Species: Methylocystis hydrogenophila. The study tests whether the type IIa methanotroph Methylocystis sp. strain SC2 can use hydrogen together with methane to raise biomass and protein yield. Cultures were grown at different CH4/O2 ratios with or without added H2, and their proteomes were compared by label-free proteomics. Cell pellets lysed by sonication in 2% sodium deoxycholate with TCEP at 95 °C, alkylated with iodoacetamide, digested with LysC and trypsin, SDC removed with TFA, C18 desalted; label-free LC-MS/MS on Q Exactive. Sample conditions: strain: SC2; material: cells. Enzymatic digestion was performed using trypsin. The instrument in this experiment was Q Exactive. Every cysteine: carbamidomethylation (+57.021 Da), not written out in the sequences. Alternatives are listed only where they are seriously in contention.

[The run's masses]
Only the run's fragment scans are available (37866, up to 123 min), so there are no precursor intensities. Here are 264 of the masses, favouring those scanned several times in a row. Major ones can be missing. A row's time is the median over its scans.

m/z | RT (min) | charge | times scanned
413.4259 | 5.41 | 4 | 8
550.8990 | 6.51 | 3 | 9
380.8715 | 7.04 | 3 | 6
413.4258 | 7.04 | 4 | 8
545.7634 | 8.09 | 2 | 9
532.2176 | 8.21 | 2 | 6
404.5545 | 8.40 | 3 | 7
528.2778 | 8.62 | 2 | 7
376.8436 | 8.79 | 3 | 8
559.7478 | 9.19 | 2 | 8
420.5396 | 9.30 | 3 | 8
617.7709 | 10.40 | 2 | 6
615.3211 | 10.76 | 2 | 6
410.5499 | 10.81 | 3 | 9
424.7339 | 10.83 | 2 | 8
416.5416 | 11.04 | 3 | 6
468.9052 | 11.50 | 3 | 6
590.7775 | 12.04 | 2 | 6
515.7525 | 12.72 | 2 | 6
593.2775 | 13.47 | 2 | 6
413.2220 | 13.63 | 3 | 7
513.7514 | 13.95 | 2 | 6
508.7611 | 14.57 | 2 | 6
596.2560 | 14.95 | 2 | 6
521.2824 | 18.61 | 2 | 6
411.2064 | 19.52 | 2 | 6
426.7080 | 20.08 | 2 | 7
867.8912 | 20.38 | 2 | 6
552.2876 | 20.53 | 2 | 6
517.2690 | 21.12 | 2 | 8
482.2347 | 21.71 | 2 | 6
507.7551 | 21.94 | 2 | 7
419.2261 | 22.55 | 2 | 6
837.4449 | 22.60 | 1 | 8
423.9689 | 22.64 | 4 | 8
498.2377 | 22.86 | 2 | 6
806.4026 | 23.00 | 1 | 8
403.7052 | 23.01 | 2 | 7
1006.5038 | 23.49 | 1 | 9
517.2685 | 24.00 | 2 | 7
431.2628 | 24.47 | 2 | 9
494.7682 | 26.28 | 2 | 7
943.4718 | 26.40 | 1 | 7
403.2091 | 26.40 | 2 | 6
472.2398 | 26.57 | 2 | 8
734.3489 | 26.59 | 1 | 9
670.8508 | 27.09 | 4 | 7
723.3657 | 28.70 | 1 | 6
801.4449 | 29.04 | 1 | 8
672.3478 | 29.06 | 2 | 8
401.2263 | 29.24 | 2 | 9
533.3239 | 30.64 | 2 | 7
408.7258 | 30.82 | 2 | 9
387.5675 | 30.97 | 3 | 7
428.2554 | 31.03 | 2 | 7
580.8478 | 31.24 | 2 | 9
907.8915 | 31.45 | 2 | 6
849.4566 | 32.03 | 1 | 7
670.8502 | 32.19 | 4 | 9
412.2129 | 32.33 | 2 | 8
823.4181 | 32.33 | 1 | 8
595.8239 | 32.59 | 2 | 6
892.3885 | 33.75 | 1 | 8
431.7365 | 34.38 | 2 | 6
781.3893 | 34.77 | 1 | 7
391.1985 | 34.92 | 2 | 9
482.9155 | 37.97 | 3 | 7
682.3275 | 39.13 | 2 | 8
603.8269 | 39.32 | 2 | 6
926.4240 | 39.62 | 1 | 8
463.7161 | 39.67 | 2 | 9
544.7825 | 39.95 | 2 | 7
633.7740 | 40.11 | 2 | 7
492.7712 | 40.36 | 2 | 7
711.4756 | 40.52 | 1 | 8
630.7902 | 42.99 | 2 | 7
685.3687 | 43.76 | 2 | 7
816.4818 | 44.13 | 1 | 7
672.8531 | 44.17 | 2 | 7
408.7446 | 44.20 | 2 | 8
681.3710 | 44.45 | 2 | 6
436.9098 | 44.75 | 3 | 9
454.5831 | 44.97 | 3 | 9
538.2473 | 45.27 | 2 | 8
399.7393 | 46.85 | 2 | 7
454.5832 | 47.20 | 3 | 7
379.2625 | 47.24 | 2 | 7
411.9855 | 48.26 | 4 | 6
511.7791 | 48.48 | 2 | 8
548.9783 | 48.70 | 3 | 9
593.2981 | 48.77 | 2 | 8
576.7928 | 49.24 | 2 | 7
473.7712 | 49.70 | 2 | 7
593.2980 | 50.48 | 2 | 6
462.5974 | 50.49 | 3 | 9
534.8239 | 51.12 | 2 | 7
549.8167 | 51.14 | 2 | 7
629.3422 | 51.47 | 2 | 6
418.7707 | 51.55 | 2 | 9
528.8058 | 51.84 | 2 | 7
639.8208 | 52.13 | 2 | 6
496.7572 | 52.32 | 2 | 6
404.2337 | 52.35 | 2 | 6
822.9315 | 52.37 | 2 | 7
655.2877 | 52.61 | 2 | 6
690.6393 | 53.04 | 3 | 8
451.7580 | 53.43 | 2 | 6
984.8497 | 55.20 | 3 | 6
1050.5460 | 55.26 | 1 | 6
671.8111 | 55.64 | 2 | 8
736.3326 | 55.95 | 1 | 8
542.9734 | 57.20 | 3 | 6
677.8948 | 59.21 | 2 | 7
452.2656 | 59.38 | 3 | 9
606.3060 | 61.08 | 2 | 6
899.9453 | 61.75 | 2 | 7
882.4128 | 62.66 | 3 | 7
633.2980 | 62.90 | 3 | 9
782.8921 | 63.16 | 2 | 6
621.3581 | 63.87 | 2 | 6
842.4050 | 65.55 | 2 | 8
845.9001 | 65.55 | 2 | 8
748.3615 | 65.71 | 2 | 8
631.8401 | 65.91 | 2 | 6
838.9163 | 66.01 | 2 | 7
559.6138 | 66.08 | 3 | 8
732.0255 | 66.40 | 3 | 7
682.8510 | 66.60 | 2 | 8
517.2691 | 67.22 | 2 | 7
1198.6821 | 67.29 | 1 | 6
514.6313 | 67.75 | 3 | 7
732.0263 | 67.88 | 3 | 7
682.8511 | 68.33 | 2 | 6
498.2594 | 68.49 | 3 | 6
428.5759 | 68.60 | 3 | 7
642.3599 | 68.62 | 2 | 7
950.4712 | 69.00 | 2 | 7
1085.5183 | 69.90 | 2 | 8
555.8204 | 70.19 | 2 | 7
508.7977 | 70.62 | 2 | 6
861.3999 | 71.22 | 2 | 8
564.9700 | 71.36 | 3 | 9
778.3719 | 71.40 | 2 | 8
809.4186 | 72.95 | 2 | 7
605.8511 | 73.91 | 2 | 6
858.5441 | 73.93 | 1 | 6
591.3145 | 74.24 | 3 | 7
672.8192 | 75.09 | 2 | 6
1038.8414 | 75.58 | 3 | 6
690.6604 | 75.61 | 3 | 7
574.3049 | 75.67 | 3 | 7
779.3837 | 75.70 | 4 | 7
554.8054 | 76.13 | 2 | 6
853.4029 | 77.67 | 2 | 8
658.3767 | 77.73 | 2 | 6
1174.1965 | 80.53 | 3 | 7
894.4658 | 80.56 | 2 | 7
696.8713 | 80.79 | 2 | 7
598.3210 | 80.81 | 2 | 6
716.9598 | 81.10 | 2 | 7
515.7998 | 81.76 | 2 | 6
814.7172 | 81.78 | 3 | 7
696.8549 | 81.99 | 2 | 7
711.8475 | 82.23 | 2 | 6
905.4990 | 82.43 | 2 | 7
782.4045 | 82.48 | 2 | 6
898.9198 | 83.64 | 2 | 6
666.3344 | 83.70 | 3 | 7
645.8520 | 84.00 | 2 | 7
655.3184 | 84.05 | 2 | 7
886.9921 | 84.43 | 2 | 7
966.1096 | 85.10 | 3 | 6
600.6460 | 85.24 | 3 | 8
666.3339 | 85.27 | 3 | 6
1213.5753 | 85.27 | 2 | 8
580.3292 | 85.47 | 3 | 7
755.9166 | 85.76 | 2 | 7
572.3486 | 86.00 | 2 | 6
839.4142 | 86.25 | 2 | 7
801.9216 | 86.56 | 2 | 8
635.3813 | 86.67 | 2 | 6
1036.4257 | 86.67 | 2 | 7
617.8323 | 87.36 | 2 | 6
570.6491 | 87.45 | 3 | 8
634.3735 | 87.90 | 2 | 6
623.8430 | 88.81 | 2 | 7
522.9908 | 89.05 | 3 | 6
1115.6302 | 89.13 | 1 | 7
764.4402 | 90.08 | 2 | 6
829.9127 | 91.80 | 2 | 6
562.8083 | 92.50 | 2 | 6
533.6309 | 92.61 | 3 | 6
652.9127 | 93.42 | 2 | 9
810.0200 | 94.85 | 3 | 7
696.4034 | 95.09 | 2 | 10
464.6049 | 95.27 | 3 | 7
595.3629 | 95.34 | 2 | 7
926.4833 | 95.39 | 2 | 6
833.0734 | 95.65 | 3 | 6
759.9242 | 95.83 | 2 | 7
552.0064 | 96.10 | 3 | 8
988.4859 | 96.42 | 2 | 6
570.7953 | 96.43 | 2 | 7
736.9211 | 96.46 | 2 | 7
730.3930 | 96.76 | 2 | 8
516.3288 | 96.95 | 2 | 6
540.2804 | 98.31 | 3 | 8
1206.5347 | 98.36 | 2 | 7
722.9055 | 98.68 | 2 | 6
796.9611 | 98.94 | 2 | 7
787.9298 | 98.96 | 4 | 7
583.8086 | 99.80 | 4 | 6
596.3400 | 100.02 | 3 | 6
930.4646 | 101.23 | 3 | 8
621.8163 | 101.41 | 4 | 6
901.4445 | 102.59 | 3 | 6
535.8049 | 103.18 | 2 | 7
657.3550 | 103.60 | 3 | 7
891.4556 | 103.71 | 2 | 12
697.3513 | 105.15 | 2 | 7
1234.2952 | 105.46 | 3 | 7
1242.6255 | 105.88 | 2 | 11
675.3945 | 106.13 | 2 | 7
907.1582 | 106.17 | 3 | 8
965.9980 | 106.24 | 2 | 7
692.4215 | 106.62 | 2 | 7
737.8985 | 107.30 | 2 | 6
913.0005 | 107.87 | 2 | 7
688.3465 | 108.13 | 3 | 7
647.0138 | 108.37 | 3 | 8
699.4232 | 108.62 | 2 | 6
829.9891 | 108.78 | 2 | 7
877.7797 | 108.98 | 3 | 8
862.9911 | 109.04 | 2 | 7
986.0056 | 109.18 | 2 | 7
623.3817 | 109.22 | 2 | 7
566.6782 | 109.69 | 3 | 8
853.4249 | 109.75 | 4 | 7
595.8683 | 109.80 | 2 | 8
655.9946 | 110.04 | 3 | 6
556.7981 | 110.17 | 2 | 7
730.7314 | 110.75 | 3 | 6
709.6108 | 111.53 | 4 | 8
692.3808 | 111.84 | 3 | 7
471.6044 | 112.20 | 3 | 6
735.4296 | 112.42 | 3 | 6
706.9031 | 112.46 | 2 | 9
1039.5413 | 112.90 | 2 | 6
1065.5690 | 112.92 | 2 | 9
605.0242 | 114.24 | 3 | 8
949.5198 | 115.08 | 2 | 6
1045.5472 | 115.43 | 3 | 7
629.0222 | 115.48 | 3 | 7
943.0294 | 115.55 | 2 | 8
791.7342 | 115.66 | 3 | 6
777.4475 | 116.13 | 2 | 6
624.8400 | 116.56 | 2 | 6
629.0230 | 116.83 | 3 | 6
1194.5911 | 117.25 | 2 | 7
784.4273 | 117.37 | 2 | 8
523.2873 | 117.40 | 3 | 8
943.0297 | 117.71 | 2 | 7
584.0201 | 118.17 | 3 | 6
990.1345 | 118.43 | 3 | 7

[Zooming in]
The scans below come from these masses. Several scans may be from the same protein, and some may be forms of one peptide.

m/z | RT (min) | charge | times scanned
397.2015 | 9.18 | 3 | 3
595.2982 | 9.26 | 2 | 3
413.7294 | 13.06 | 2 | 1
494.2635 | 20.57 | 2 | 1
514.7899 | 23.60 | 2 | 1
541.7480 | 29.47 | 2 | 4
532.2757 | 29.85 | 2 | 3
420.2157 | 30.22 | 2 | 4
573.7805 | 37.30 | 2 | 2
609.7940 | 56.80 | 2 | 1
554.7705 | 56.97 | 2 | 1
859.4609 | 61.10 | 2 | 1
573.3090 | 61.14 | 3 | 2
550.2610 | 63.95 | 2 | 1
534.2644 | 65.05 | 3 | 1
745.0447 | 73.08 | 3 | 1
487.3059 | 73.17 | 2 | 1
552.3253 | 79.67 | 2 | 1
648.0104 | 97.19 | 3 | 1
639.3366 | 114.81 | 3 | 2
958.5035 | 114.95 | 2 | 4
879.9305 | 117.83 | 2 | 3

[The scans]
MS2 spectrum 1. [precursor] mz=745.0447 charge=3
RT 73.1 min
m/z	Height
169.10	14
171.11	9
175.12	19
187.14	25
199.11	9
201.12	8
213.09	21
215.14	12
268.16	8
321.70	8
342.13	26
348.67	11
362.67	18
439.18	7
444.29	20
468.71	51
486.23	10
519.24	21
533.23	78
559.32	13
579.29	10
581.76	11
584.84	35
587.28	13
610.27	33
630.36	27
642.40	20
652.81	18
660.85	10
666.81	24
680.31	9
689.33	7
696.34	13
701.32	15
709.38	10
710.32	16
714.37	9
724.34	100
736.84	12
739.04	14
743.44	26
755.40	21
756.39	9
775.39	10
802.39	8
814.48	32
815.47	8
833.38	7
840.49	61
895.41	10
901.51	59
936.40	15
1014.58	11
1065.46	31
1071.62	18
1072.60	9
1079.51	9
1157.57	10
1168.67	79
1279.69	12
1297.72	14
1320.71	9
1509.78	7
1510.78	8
Likeliest peptide: REAETHPDEPGLSALADVVAR - 0.99
Fragment assignments: 175.12 is y1, 444.29 is y4, 559.32 is y5, 630.36 is y6, 743.44 is y7, 814.48 is y8, 901.51 is y9, 1071.62 is y11, 1168.67 is y12, 584.84 is y12^2+, 1297.72 is y13, 1509.78 is y15, 755.40 is y15^2+, 486.23 is b4, 587.28 is b5, 724.34 is b6, 362.67 is b6^2+, 468.71 is b8^2+, 1065.46 is b9, 533.23 is b9^2+, 581.76 is b10^2+, 610.27 is b11^2+, 666.81 is b12^2+, 710.32 is b13^2+, 802.39 is b15^2+, 895.41 is b17^2+, 1279.69 is y13-H2O, 701.32 is b13-H2O^2+, 736.84 is b14-H2O^2+, 696.34 is a6, 739.04 is p-H2O^3+, 171.11 is internal GL, 201.12 is internal LS, 213.09 is internal PD, 268.16 is internal PGL, 342.13 is internal PDE, 439.18 is internal PDEP, 1510.78 is y15 isotope

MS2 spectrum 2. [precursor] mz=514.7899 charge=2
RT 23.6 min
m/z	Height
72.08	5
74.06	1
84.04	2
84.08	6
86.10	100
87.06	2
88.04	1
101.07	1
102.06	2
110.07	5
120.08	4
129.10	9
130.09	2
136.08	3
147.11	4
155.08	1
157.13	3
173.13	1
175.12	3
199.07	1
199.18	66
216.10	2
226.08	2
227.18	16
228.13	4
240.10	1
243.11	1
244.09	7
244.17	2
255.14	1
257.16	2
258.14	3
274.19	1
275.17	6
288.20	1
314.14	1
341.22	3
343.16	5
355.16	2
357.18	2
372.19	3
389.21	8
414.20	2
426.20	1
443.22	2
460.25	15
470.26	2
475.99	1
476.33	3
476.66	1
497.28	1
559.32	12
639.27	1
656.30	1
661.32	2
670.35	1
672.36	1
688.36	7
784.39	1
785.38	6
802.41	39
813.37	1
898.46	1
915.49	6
Likeliest peptide: NIELVADVR - 0.80; INELVADVR - 0.10
Fragment assignments (best match): 175.12 is y1, 274.19 is y2, 389.21 is y3, 460.25 is y4, 559.32 is y5, 228.13 is b2, 357.18 is b3, 470.26 is b4, 257.16 is y2-NH3, 372.19 is y3-NH3, 443.22 is y4-NH3, 87.06 is a1, 72.08 is immonium V, 84.04 is immonium E-H2O, 86.10 is immonium L/I, 88.04 is immonium D, 102.06 is immonium E

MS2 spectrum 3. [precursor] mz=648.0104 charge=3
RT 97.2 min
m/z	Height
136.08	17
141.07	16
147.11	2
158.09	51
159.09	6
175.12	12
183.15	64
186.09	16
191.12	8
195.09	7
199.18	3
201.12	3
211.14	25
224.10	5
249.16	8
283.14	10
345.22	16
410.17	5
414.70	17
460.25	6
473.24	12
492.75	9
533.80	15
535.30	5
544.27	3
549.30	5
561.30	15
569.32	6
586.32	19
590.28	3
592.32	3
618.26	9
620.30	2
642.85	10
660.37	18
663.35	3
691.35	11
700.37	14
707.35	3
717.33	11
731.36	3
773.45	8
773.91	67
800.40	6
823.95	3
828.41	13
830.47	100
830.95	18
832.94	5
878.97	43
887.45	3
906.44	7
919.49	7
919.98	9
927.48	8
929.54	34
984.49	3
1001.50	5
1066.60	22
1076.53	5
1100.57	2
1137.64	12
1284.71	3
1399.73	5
Likeliest peptide: NAPIFDFAHVGIVTDAVR - 0.99
Fragment assignments: 175.12 is y1, 345.22 is y3, 460.25 is y4, 561.30 is y5, 660.37 is y6, 773.45 is y7, 830.47 is y8, 929.54 is y9, 1066.60 is y10, 533.80 is y10^2+, 1137.64 is y11, 569.32 is y11^2+, 1284.71 is y12, 642.85 is y12^2+, 1399.73 is y13, 700.37 is y13^2+, 773.91 is y14^2+, 878.97 is y16^2+, 586.32 is y16^3+, 186.09 is b2, 283.14 is b3, 544.27 is y5-NH3, 158.09 is a2, 183.15 is internal PI-CO, 201.12 is internal VT, 211.14 is internal PI, 410.17 is internal FDF, 473.24 is internal PIFD, 620.30 is internal PIFDF, 691.35 is internal PIFDFA

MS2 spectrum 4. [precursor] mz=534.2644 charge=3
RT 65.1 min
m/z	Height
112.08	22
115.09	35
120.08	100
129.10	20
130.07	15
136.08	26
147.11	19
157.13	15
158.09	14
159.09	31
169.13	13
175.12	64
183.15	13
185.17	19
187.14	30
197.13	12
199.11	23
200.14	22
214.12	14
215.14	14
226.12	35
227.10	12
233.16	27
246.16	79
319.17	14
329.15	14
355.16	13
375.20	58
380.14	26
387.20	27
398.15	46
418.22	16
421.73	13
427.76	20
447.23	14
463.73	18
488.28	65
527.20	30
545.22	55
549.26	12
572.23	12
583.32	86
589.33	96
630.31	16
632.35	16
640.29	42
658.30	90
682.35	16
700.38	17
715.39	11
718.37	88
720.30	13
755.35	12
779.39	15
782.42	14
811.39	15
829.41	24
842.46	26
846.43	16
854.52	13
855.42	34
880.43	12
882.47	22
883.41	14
Likeliest peptide: EMHFLPQETLEAR - 0.99
Fragment assignments: 175.12 is y1, 246.16 is y2, 375.20 is y3, 488.28 is y4, 589.33 is y5, 718.37 is y6, 846.43 is y7, 398.15 is b3, 545.22 is b4, 658.30 is b5, 755.35 is b6, 883.41 is b7, 158.09 is y1-NH3, 829.41 is y7-NH3, 463.73 is y8-NH3^2+, 380.14 is b3-H2O, 527.20 is b4-H2O, 640.29 is b5-H2O, 630.31 is a5, 855.42 is a7, 187.14 is internal TL-CO, 197.13 is internal TL-H2O, 215.14 is internal TL, 226.12 is internal PQ, 355.16 is internal PQE, 120.08 is immonium F

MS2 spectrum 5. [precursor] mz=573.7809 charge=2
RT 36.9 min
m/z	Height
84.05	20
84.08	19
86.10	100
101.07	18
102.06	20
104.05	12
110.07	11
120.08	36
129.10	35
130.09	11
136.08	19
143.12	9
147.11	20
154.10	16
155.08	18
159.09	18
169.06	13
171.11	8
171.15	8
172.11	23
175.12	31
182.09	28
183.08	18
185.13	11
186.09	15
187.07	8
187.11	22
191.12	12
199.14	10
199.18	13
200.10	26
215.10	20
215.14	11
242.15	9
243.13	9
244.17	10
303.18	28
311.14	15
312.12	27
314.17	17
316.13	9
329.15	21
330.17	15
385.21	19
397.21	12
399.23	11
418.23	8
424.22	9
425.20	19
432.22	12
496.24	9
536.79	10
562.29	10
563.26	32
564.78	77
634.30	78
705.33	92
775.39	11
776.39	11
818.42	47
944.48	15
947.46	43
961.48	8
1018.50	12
Likeliest peptide: QAELAAMEQR - 0.99
Fragment assignments: 175.12 is y1, 303.18 is y2, 432.22 is y3, 563.26 is y4, 634.30 is y5, 705.33 is y6, 818.42 is y7, 947.46 is y8, 1018.50 is y9, 200.10 is b2, 329.15 is b3, 182.09 is b2-H2O, 183.08 is b2-NH3, 311.14 is b3-H2O, 312.12 is b3-NH3, 424.22 is b4-H2O, 425.20 is b4-NH3, 496.24 is b5-NH3, 101.07 is a1, 172.11 is a2, 564.78 is p-H2O^2+, 185.13 is internal LA, 215.14 is internal EL-CO, 243.13 is internal EL, 314.17 is internal AEL, 385.21 is internal AELA, 84.05 is immonium E-H2O, 86.10 is immonium L/I, 102.06 is immonium E, 104.05 is immonium M

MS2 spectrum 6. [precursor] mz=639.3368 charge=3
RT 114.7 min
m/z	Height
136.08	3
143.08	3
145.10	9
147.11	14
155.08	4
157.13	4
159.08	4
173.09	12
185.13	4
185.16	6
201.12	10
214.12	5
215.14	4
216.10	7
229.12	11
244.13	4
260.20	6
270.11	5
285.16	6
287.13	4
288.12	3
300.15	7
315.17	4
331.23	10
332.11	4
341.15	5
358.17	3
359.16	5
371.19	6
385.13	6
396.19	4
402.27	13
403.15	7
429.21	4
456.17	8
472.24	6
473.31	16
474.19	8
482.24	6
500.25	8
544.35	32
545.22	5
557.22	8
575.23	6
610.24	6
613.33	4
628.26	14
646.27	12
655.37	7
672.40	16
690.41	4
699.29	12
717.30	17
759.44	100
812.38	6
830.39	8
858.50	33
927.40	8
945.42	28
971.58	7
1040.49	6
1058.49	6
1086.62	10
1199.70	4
Likeliest peptide: ATDDATAALDLVSQAAAAIK - 0.99
Fragment assignments: 147.11 is y1, 260.20 is y2, 331.23 is y3, 402.27 is y4, 473.31 is y5, 544.35 is y6, 672.40 is y7, 759.44 is y8, 858.50 is y9, 971.58 is y10, 1086.62 is y11, 1199.70 is y12, 173.09 is b2, 288.12 is b3, 403.15 is b4, 474.19 is b5, 575.23 is b6, 646.27 is b7, 717.30 is b8, 830.39 is b9, 945.42 is b10, 1058.49 is b11, 655.37 is y7-NH3, 155.08 is b2-H2O, 270.11 is b3-H2O, 385.13 is b4-H2O, 456.17 is b5-H2O, 557.22 is b6-H2O, 628.26 is b7-H2O, 699.29 is b8-H2O, 812.38 is b9-H2O, 927.40 is b10-H2O, 1040.49 is b11-H2O, 145.10 is a2, 143.08 is internal AA, 157.13 is internal AL-CO, 185.13 is internal AL, 201.12 is internal LD-CO, 214.12 is internal AAA, 216.10 is internal SQ, 229.12 is internal LD, 244.13 is internal ATA, 285.16 is internal AAAA, 287.13 is internal SQA, 300.15 is internal ALD, 315.17 is internal VSQ, 332.11 is internal TDD, 358.17 is internal SQAA, 359.16 is internal DATA, 371.19 is internal AALD

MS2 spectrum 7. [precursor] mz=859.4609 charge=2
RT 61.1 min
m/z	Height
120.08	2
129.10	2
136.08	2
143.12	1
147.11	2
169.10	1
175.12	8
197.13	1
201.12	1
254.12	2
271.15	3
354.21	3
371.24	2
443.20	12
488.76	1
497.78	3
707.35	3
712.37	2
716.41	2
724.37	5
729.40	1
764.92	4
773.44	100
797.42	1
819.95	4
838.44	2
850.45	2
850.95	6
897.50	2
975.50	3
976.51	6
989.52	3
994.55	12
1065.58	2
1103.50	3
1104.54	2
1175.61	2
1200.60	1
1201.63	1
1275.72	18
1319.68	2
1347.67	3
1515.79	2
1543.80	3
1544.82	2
Likeliest peptide: GDNRPLAPPAPNFPVR - 0.99
Fragment assignments: 175.12 is y1, 371.24 is y3, 729.40 is y6, 897.50 is y8, 994.55 is y9, 497.78 is y9^2+, 1065.58 is y10, 1275.72 is y12, 716.41 is y13^2+, 773.44 is y14^2+, 443.20 is b4, 724.37 is b7, 989.52 is b10, 1200.60 is b12, 1347.67 is b13, 1543.80 is b15, 354.21 is y3-NH3, 712.37 is y6-NH3, 764.92 is y14-NH3^2+, 707.35 is b7-NH3, 1319.68 is a13, 850.45 is p-H2O^2+, 850.95 is p-NH3^2+, 169.10 is internal AP, 197.13 is internal PV, 271.15 is internal NR, 120.08 is immonium F

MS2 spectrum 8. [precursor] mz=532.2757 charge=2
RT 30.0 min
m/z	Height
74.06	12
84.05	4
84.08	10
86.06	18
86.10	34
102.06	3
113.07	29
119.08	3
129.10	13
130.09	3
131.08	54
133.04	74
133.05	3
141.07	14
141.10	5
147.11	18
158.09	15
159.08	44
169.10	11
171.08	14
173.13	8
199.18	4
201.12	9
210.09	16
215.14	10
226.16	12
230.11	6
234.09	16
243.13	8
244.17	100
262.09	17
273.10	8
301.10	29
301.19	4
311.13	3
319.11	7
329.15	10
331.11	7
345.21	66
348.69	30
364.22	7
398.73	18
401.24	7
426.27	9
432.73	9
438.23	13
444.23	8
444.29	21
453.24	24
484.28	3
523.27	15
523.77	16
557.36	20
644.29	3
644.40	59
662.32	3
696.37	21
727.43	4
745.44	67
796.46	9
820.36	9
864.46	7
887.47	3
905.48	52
Likeliest peptide: GTCTSIVTPK - 0.99
Fragment assignments: 147.11 is y1, 244.17 is y2, 345.21 is y3, 444.29 is y4, 557.36 is y5, 644.40 is y6, 745.44 is y7, 905.48 is y8, 453.24 is y8^2+, 159.08 is b2, 319.11 is b3, 129.10 is y1-H2O, 130.09 is y1-NH3, 226.16 is y2-H2O, 426.27 is y4-H2O, 727.43 is y7-H2O, 364.22 is y7-H2O^2+, 887.47 is y8-H2O, 444.23 is y8-H2O^2+, 141.07 is b2-H2O, 301.10 is b3-H2O, 131.08 is a2, 523.27 is p-H2O^2+, 173.13 is internal SI-CO, 201.12 is internal SI, 234.09 is internal TC-CO, 262.09 is internal TC, 401.24 is internal TSIV, 74.06 is immonium T, 84.08 is immonium K-NH3, 86.10 is immonium L/I, 133.04 is immonium C(cam), 523.77 is p-H2O^2+ isotope

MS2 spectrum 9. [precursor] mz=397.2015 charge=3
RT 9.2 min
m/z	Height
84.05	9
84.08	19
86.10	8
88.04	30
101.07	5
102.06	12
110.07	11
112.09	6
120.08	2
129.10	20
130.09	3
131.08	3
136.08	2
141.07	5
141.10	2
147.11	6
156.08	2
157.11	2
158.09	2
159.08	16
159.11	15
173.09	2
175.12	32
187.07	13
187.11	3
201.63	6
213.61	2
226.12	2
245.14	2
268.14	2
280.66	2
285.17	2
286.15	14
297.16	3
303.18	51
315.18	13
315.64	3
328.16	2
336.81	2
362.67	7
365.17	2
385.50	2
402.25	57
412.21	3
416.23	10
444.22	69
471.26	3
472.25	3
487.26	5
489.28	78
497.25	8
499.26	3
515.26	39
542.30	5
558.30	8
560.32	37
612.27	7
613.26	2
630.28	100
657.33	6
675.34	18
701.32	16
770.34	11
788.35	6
Likeliest peptide: RASEADASVQR - 0.99
Fragment assignments: 175.12 is y1, 303.18 is y2, 402.25 is y3, 201.63 is y3^2+, 489.28 is y4, 245.14 is y4^2+, 560.32 is y5, 280.66 is y5^2+, 675.34 is y6, 315.18 is b3, 158.09 is b3^2+, 444.22 is b4, 515.26 is b5, 630.28 is b6, 315.64 is b6^2+, 701.32 is b7, 788.35 is b8, 157.11 is y1-H2O, 285.17 is y2-H2O, 286.15 is y2-NH3, 471.26 is y4-H2O, 472.25 is y4-NH3, 542.30 is y5-H2O, 657.33 is y6-H2O, 297.16 is b3-H2O, 213.61 is b4-H2O^2+, 497.25 is b5-H2O, 612.27 is b6-H2O, 770.34 is b8-H2O, 416.23 is a4, 487.26 is a5, 131.08 is internal AS-CO, 141.07 is internal AS-H2O, 159.08 is internal AS, 159.11 is internal SV-CO, 187.07 is internal AD, 187.11 is internal SV, 84.05 is immonium E-H2O, 88.04 is immonium D, 101.07 is immonium Q, 102.06 is immonium E, 112.09 is immonium R-NH3

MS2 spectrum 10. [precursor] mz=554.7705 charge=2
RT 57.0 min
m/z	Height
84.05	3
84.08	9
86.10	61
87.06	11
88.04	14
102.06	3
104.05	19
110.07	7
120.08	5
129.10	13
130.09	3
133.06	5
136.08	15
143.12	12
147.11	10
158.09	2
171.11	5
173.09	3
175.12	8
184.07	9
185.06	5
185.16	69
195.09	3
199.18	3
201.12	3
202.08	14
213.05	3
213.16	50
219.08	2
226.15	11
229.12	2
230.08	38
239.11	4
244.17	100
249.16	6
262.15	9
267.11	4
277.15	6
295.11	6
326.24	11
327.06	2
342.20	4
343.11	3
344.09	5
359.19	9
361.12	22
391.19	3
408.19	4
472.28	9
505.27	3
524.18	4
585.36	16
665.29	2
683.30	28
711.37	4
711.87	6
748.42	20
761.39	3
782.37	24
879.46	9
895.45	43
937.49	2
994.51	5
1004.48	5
Likeliest peptide: NDMYIIDPK - 0.99
Fragment assignments: 147.11 is y1, 244.17 is y2, 359.19 is y3, 472.28 is y4, 585.36 is y5, 748.42 is y6, 879.46 is y7, 230.08 is b2, 361.12 is b3, 524.18 is b4, 129.10 is y1-H2O, 130.09 is y1-NH3, 226.15 is y2-H2O, 213.05 is b2-NH3, 343.11 is b3-H2O, 344.09 is b3-NH3, 87.06 is a1, 202.08 is a2, 201.12 is internal ID-CO, 229.12 is internal ID, 249.16 is internal YI-CO, 267.11 is internal MY-CO, 277.15 is internal YI, 295.11 is internal MY, 342.20 is internal IID, 408.19 is internal MYI, 505.27 is internal YIID, 84.08 is immonium K-NH3, 86.10 is immonium L/I, 88.04 is immonium D, 104.05 is immonium M, 136.08 is immonium Y
Apparently also in the isolation window: LVLVEYESR (2+, m/z 554.31): 175.12 is y1, 213.16 is b2, 262.15 is y2, 326.24 is b3, 391.19 is y3, 683.30 is y5, 782.37 is y6, 895.45 is y7

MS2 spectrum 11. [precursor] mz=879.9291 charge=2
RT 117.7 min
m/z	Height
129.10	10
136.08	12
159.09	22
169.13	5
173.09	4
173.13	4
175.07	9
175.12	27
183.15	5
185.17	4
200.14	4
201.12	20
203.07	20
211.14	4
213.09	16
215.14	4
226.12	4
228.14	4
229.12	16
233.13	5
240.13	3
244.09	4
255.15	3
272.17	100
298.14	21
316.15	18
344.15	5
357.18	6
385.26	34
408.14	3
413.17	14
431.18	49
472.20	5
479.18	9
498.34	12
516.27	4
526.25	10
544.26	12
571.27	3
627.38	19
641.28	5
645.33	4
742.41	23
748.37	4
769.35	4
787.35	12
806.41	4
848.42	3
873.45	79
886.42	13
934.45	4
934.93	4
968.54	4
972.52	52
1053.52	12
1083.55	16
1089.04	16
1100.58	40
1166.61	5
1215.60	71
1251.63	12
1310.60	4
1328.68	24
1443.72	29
Likeliest peptide: DSLDLDQVMDEIIPR - 0.99
Fragment assignments: 175.12 is y1, 272.17 is y2, 385.26 is y3, 498.34 is y4, 627.38 is y5, 742.41 is y6, 873.45 is y7, 972.52 is y8, 1100.58 is y9, 1215.60 is y10, 1328.68 is y11, 1443.72 is y12, 203.07 is b2, 316.15 is b3, 431.18 is b4, 544.26 is b5, 787.35 is b7, 886.42 is b8, 255.15 is y2-NH3, 1083.55 is y9-NH3, 298.14 is b3-H2O, 413.17 is b4-H2O, 526.25 is b5-H2O, 641.28 is b6-H2O, 175.07 is a2, 516.27 is a5, 173.13 is internal SL-CO, 183.15 is internal IP-CO, 200.14 is internal QV-CO, 201.12 is internal SL, 211.14 is internal IP, 228.14 is internal QV, 229.12 is internal LD, 244.09 is internal DQ, 344.15 is internal DLD, 357.18 is internal LDQ, 472.20 is internal DLDQ

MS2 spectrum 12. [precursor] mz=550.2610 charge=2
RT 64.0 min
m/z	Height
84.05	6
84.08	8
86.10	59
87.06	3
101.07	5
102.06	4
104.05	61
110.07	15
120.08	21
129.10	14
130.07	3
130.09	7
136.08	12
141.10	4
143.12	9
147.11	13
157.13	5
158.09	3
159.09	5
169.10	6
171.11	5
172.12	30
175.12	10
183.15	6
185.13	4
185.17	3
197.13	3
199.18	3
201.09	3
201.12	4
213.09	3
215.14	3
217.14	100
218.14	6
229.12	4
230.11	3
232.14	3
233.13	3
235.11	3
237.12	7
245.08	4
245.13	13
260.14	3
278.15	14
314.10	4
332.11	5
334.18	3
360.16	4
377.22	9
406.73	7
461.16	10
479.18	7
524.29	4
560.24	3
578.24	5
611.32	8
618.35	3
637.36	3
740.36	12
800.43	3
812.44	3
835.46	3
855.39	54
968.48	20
Likeliest peptide: MLDESFVMK - 0.99
Fragment assignments: 147.11 is y1, 278.15 is y2, 377.22 is y3, 524.29 is y4, 611.32 is y5, 740.36 is y6, 855.39 is y7, 968.48 is y8, 245.13 is b2, 360.16 is b3, 129.10 is y1-H2O, 130.09 is y1-NH3, 260.14 is y2-H2O, 217.14 is a2, 201.12 is internal LD-CO, 229.12 is internal LD, 235.11 is internal SF, 245.08 is internal DE, 314.10 is internal DES-H2O, 332.11 is internal DES, 334.18 is internal SFV, 479.18 is internal DESF, 84.05 is immonium E-H2O, 84.08 is immonium K-NH3, 86.10 is immonium L/I, 102.06 is immonium E, 104.05 is immonium M, 120.08 is immonium F

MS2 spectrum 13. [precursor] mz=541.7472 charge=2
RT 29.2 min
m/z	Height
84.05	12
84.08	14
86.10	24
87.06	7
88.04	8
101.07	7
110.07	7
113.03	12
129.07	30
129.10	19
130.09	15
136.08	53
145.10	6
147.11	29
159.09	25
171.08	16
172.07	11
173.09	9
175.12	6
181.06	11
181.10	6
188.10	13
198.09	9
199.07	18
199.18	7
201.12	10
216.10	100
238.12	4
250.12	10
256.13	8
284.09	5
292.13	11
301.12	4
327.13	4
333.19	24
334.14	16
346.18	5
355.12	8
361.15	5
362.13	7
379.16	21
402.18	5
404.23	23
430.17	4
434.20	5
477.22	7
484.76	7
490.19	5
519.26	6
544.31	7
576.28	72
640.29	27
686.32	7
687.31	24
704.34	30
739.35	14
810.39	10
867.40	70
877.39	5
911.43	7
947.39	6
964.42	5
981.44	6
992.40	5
Likeliest peptide: TNYQGDAWK - 0.99
Fragment assignments: 147.11 is y1, 333.19 is y2, 404.23 is y3, 519.26 is y4, 576.28 is y5, 704.34 is y6, 867.40 is y7, 434.20 is y7^2+, 981.44 is y8, 216.10 is b2, 379.16 is b3, 129.10 is y1-H2O, 130.09 is y1-NH3, 686.32 is y6-H2O, 687.31 is y6-NH3, 964.42 is y8-NH3, 198.09 is b2-H2O, 199.07 is b2-NH3, 361.15 is b3-H2O, 362.13 is b3-NH3, 490.19 is b4-NH3, 188.10 is a2, 292.13 is internal YQ, 301.12 is internal QGD, 430.17 is internal GDAW, 84.05 is immonium Q-NH3, 84.08 is immonium K-NH3, 87.06 is immonium N, 88.04 is immonium D, 101.07 is immonium Q, 136.08 is immonium Y, 159.09 is immonium W

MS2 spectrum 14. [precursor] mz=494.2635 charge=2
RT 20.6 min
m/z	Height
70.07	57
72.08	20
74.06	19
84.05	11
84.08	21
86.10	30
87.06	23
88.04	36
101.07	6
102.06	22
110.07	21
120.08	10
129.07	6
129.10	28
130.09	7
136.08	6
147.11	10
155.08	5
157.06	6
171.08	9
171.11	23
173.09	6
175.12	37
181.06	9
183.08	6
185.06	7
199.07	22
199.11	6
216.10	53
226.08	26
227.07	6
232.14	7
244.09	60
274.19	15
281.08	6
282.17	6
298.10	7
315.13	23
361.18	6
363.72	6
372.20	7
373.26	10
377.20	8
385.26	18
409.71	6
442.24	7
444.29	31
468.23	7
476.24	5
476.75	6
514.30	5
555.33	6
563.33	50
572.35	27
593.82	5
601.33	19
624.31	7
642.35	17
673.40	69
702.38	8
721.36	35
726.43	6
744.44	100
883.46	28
Likeliest peptide: NEATQAVVR - 0.99
Fragment assignments: 175.12 is y1, 274.19 is y2, 373.26 is y3, 444.29 is y4, 572.35 is y5, 673.40 is y6, 744.44 is y7, 244.09 is b2, 315.13 is b3, 555.33 is y5-NH3, 726.43 is y7-H2O, 363.72 is y7-H2O^2+, 226.08 is b2-H2O, 227.07 is b2-NH3, 298.10 is b3-NH3, 87.06 is a1, 216.10 is a2, 155.08 is internal AT-H2O, 171.11 is internal AV, 173.09 is internal AT, 72.08 is immonium V, 74.06 is immonium T, 84.05 is immonium E-H2O, 101.07 is immonium Q, 102.06 is immonium E

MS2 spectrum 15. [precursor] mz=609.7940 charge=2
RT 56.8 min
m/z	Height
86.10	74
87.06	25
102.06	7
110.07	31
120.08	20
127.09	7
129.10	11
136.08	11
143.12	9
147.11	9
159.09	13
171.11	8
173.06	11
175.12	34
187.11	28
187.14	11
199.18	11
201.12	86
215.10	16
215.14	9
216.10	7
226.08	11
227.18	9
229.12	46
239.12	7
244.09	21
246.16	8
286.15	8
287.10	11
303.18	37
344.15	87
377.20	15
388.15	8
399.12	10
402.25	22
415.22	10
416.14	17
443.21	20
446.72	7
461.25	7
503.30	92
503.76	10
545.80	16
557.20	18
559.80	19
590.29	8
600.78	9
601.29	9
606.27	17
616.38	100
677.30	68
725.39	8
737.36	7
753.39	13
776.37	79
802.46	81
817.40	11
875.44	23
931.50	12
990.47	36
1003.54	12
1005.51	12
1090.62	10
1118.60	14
Likeliest peptide: DLDVVANDMAR - 0.99
Fragment assignments: 175.12 is y1, 246.16 is y2, 377.20 is y3, 606.27 is y5, 677.30 is y6, 776.37 is y7, 875.44 is y8, 990.47 is y9, 229.12 is b2, 344.15 is b3, 443.21 is b4, 201.12 is a2, 415.22 is a4, 600.78 is p-H2O^2+, 143.12 is internal VA-CO, 171.11 is internal VA, 187.11 is internal DV-CO, 215.10 is internal DV, 86.10 is immonium L/I, 87.06 is immonium N, 601.29 is p-H2O^2+ isotope
Apparently also in the isolation window: GDNEWITVGAR (2+, m/z 609.30): 173.06 is b2, 287.10 is b3, 303.18 is y3, 402.25 is y4, 416.14 is b4, 503.30 is y5, 616.38 is y6, 802.46 is y7, 931.50 is y8

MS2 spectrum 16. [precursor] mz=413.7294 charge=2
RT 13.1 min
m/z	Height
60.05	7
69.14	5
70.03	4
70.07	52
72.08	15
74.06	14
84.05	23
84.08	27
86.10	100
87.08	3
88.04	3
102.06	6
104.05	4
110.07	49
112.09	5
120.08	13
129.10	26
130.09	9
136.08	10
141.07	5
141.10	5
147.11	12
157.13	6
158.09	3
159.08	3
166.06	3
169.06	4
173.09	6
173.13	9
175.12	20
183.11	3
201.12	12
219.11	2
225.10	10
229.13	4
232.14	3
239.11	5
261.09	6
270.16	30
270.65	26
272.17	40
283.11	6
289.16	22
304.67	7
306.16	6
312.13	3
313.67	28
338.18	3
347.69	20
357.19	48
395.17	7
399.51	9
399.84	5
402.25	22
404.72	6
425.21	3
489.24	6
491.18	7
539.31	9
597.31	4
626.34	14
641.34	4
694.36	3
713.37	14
Likeliest peptide: ISSHIGGR - 0.99
Fragment assignments: 175.12 is y1, 232.14 is y2, 289.16 is y3, 402.25 is y4, 539.31 is y5, 270.16 is y5^2+, 626.34 is y6, 313.67 is y6^2+, 713.37 is y7, 357.19 is y7^2+, 201.12 is b2, 425.21 is b4, 158.09 is y1-NH3, 304.67 is y6-H2O^2+, 183.11 is b2-H2O, 173.13 is a2, 404.72 is p-H2O^2+, 225.10 is internal SH, 312.13 is internal SSH, 338.18 is internal SHI, 60.05 is immonium S, 86.10 is immonium L/I, 110.07 is immonium H, 112.09 is immonium R-NH3

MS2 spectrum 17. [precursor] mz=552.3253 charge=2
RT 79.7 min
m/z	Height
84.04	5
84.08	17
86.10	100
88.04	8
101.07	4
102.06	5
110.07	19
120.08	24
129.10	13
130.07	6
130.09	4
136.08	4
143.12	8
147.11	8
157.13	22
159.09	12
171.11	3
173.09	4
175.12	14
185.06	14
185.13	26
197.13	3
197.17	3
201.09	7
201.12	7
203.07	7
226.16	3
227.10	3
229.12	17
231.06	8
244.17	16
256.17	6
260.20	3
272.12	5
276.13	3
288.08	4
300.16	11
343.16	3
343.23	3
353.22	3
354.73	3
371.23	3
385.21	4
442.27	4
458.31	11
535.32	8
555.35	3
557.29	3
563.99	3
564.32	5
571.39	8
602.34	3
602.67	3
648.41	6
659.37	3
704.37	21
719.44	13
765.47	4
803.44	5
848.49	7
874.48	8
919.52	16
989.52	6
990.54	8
Likeliest peptide: IAAEAIFQIK - 0.99
Fragment assignments: 147.11 is y1, 260.20 is y2, 535.32 is y4, 648.41 is y5, 719.44 is y6, 848.49 is y7, 919.52 is y8, 185.13 is b2, 256.17 is b3, 385.21 is b4, 129.10 is y1-H2O, 130.09 is y1-NH3, 371.23 is y3-NH3, 157.13 is a2, 173.09 is internal AE-CO, 201.09 is internal AE, 272.12 is internal AAE, 276.13 is internal FQ, 343.16 is internal AAEA, 84.04 is immonium E-H2O, 84.08 is immonium K-NH3, 86.10 is immonium L/I, 101.07 is immonium Q, 102.06 is immonium E, 120.08 is immonium F

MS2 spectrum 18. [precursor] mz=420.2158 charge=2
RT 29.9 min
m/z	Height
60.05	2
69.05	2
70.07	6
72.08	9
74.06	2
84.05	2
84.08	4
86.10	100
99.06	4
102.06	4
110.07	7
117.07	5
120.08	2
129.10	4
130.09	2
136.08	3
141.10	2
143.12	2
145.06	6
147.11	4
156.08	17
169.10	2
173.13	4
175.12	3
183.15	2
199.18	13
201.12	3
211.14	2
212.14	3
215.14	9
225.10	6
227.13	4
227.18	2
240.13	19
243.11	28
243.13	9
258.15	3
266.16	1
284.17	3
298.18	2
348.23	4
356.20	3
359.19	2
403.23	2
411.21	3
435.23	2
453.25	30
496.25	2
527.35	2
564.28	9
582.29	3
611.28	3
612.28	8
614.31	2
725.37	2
Likeliest peptide: GSLEPISH - 0.99
Fragment assignments: 156.08 is y1, 243.11 is y2, 356.20 is y3, 453.25 is y4, 227.13 is y4^2+, 582.29 is y5, 145.06 is b2, 258.15 is b3, 225.10 is y2-H2O, 435.23 is y4-H2O, 564.28 is y5-H2O, 240.13 is b3-H2O, 117.07 is a2, 411.21 is p-H2O^2+, 173.13 is internal SL-CO, 183.15 is internal PI-CO, 201.12 is internal SL, 211.14 is internal PI, 215.14 is internal LE-CO, 243.13 is internal LE, 298.18 is internal PIS, 60.05 is immonium S, 70.07 is immonium P, 84.05 is immonium E-H2O, 86.10 is immonium L/I, 102.06 is immonium E, 110.07 is immonium H

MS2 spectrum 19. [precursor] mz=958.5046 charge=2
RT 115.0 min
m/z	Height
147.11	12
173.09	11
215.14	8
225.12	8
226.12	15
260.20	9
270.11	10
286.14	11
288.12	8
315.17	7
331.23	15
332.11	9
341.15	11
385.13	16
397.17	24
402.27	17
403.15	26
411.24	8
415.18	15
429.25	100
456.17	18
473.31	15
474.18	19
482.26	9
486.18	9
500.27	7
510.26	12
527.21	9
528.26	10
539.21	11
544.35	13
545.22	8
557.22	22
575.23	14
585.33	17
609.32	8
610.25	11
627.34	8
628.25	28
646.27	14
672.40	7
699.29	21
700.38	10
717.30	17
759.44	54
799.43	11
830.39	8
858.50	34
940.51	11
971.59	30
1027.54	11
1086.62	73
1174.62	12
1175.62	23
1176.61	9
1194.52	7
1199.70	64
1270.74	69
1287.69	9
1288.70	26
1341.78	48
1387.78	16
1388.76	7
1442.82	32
Same neutral mass as scan 6, in a different charge state and at about the same time. Recurring here: that scan's y5, y6, y7, y8, y9, y10, y11 and y12.
Likeliest peptide: ATDDATAALDLVSQAAAAIK - 0.99
Fragment assignments: 147.11 is y1, 260.20 is y2, 331.23 is y3, 402.27 is y4, 473.31 is y5, 544.35 is y6, 672.40 is y7, 759.44 is y8, 858.50 is y9, 971.59 is y10, 1086.62 is y11, 1199.70 is y12, 1270.74 is y13, 1341.78 is y14, 1442.82 is y15, 173.09 is b2, 288.12 is b3, 403.15 is b4, 474.18 is b5, 575.23 is b6, 646.27 is b7, 717.30 is b8, 830.39 is b9, 270.11 is b3-H2O, 385.13 is b4-H2O, 456.17 is b5-H2O, 557.22 is b6-H2O, 628.25 is b7-H2O, 699.29 is b8-H2O, 315.17 is internal VSQ, 332.11 is internal TDD

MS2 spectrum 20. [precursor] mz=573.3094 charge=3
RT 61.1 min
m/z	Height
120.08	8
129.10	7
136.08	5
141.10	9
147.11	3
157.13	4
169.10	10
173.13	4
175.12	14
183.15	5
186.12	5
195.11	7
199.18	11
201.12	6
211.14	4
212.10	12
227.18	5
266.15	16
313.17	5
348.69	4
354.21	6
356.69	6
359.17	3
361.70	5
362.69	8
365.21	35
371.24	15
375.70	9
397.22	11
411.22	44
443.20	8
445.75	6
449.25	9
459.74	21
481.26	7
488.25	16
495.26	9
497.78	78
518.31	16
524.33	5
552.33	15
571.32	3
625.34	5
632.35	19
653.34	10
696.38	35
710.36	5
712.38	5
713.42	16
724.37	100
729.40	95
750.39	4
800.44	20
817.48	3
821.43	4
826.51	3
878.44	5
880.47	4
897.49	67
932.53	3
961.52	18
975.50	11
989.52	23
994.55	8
The same neutral mass as scan 7, at another charge and at about the same time. The peaks in common include that scan's b7, b10, y1, y3, y6, y8, y9 and y9^2+.
Likeliest peptide: GDNRPLAPPAPNFPVR - 0.99
Fragment assignments: 175.12 is y1, 371.24 is y3, 186.12 is y3^2+, 518.31 is y4, 632.35 is y5, 729.40 is y6, 365.21 is y6^2+, 800.44 is y7, 897.49 is y8, 449.25 is y8^2+, 994.55 is y9, 497.78 is y9^2+, 443.20 is b4, 653.34 is b6, 724.37 is b7, 362.69 is b7^2+, 821.43 is b8, 411.22 is b8^2+, 459.74 is b9^2+, 989.52 is b10, 495.26 is b10^2+, 354.21 is y3-NH3, 712.38 is y6-NH3, 356.69 is y6-NH3^2+, 880.47 is y8-NH3, 625.34 is a6, 696.38 is a7, 961.52 is a10, 141.10 is internal AP-CO, 169.10 is internal AP, 183.15 is internal PL-CO, 195.11 is internal PP, 211.14 is internal PL, 212.10 is internal PN, 266.15 is internal APP, 359.17 is internal PNF, 120.08 is immonium F

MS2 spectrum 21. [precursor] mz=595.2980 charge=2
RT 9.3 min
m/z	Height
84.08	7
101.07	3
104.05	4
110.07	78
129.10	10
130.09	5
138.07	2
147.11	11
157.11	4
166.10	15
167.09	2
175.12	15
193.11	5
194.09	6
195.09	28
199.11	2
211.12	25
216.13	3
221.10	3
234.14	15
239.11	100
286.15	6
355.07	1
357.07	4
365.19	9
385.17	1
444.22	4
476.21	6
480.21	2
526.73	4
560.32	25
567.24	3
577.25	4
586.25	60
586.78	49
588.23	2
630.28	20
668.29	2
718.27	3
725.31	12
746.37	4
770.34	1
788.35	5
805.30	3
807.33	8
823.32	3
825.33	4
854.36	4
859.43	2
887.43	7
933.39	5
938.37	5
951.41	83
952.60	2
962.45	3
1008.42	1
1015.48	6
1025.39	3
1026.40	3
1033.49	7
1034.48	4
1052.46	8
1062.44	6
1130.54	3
Same neutral mass as scan 9, at another charge and at about the same time. Shared peaks include scan 9's b4, b6, b8, y1 and y5.
Likeliest peptide: RASEADASVQR - 0.99
Fragment assignments: 175.12 is y1, 560.32 is y5, 746.37 is y7, 962.45 is y9, 1033.49 is y10, 444.22 is b4, 630.28 is b6, 788.35 is b8, 887.43 is b9, 1015.48 is b10, 157.11 is y1-H2O, 286.15 is y2-NH3, 211.12 is b2-NH3, 770.34 is b8-H2O, 859.43 is a9, 101.07 is immonium Q

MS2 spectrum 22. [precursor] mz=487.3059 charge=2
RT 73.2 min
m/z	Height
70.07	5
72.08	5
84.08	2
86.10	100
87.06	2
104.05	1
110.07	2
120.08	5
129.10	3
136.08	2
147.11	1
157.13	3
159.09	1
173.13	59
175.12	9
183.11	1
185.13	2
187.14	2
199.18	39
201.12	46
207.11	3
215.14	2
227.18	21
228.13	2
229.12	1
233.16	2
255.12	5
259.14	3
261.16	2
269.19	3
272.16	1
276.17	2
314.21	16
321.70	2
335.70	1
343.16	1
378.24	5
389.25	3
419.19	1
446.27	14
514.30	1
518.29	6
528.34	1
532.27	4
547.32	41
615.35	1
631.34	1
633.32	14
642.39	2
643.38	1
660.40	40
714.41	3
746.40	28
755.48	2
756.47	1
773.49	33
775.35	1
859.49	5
Likeliest peptide: SLLLTGLTR - 0.99
Fragment assignments: 175.12 is y1, 276.17 is y2, 389.25 is y3, 446.27 is y4, 547.32 is y5, 660.40 is y6, 773.49 is y7, 201.12 is b2, 314.21 is b3, 528.34 is b5, 259.14 is y2-NH3, 642.39 is y6-H2O, 643.38 is y6-NH3, 321.70 is y6-H2O^2+, 755.48 is y7-H2O, 756.47 is y7-NH3, 378.24 is y7-H2O^2+, 183.11 is b2-H2O, 173.13 is a2, 187.14 is internal LT-CO, 199.18 is internal LL-CO, 215.14 is internal LT, 227.18 is internal LL, 272.16 is internal LTG, 86.10 is immonium L/I

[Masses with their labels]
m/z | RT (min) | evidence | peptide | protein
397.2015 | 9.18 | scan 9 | RASEADASVQR | ABC transporter permease (A0ABX6EKK2)
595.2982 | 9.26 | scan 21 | RASEADASVQR | ABC transporter permease (A0ABX6EKK2)
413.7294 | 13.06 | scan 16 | ISSHIGGR | TldD/PmbA family protein (A0ABX6EEI4)
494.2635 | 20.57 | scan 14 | NEATQAVVR | Electron transfer flavoprotein subunit alpha/FixB family protein (A0A3G8M913)
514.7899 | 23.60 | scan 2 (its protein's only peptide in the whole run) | NIELVADVR (uncertain) | histidine kinase (A0A3G8M2C4), if the peptide is right (rests on one peptide)
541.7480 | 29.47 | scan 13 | TNYQGDAWK | DUF2282 domain-containing protein (A0A3G8M536)
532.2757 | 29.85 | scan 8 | GTCTSIVTPK | DUF2282 domain-containing protein (A0A3G8M536)
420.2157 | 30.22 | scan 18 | GSLEPISH | DUF2282 domain-containing protein (A0A3G8M536)
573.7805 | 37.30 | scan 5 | QAELAAMEQR | ABC transporter permease (A0ABX6EKK2)
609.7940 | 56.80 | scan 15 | DLDVVANDMAR | CHAD domain-containing protein (A0ABX6EI28)
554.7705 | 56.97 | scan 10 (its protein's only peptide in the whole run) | NDMYIIDPK | Ferredoxin (A0A3G8M8B3) (rests on one peptide)
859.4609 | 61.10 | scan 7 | GDNRPLAPPAPNFPVR | ABC transporter permease (A0ABX6EKK2)
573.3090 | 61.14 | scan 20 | GDNRPLAPPAPNFPVR | ABC transporter permease (A0ABX6EKK2)
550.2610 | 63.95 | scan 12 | MLDESFVMK | Protein FixC (A0ABX6EID7)
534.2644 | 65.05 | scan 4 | EMHFLPQETLEAR | Protein FixC (A0ABX6EID7)
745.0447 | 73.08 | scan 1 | REAETHPDEPGLSALADVVAR | CHAD domain-containing protein (A0ABX6EI28)
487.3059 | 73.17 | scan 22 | SLLLTGLTR | TldD/PmbA family protein (A0ABX6EEI4)
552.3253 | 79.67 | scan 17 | IAAEAIFQIK | Protein FixC (A0ABX6EID7)
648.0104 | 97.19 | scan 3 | NAPIFDFAHVGIVTDAVR | Electron transfer flavoprotein subunit alpha/FixB family protein (A0A3G8M913)
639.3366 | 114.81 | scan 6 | ATDDATAALDLVSQAAAAIK | ABC transporter permease (A0ABX6EKK2)
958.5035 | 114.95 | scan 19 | ATDDATAALDLVSQAAAAIK | ABC transporter permease (A0ABX6EKK2)
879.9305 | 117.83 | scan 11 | DSLDLDQVMDEIIPR | ABC transporter permease (A0ABX6EKK2)

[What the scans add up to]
- Scans 1 and 15: 2 peptides of CHAD domain-containing protein (F7D13_10525, A0ABX6EI28, Methylocystis rosea). These scans cover residues 302-333 of its 516 residues.
- Scans 3 and 14: 2 peptides of Electron transfer flavoprotein subunit alpha/FixB family protein (EHO51_16930, A0A3G8M913, Methylocystis rosea). These scans cover residues 72-80 and 327-344 of its 367 residues.
- Scans 4, 12 and 17: 3 peptides of Protein FixC (F7D13_07605, A0ABX6EID7, Methylocystis rosea). These scans cover residues 190-202, 327-336 and 353-361 of its 435 residues.
- Scans 5, 6, 7, 9, 11, 19, 20 and 21: 5 peptides of ABC transporter permease (F7D13_12925, A0ABX6EKK2, Methylocystis rosea). These scans cover residues 2-32, 37-56, 126-135 and 142-152 of its 173 residues.
- Scans 8, 13 and 18: 3 peptides of DUF2282 domain-containing protein (EHO51_05580, A0A3G8M536, Methylocystis rosea). These scans cover residues 60-68, 73-82 and 85-92 of its 92 residues.
- Scans 16 and 22: 2 peptides of TldD/PmbA family protein (F7D13_03925, A0ABX6EEI4, Methylocystis rosea). These scans cover residues 56-63 and 367-375 of its 444 residues.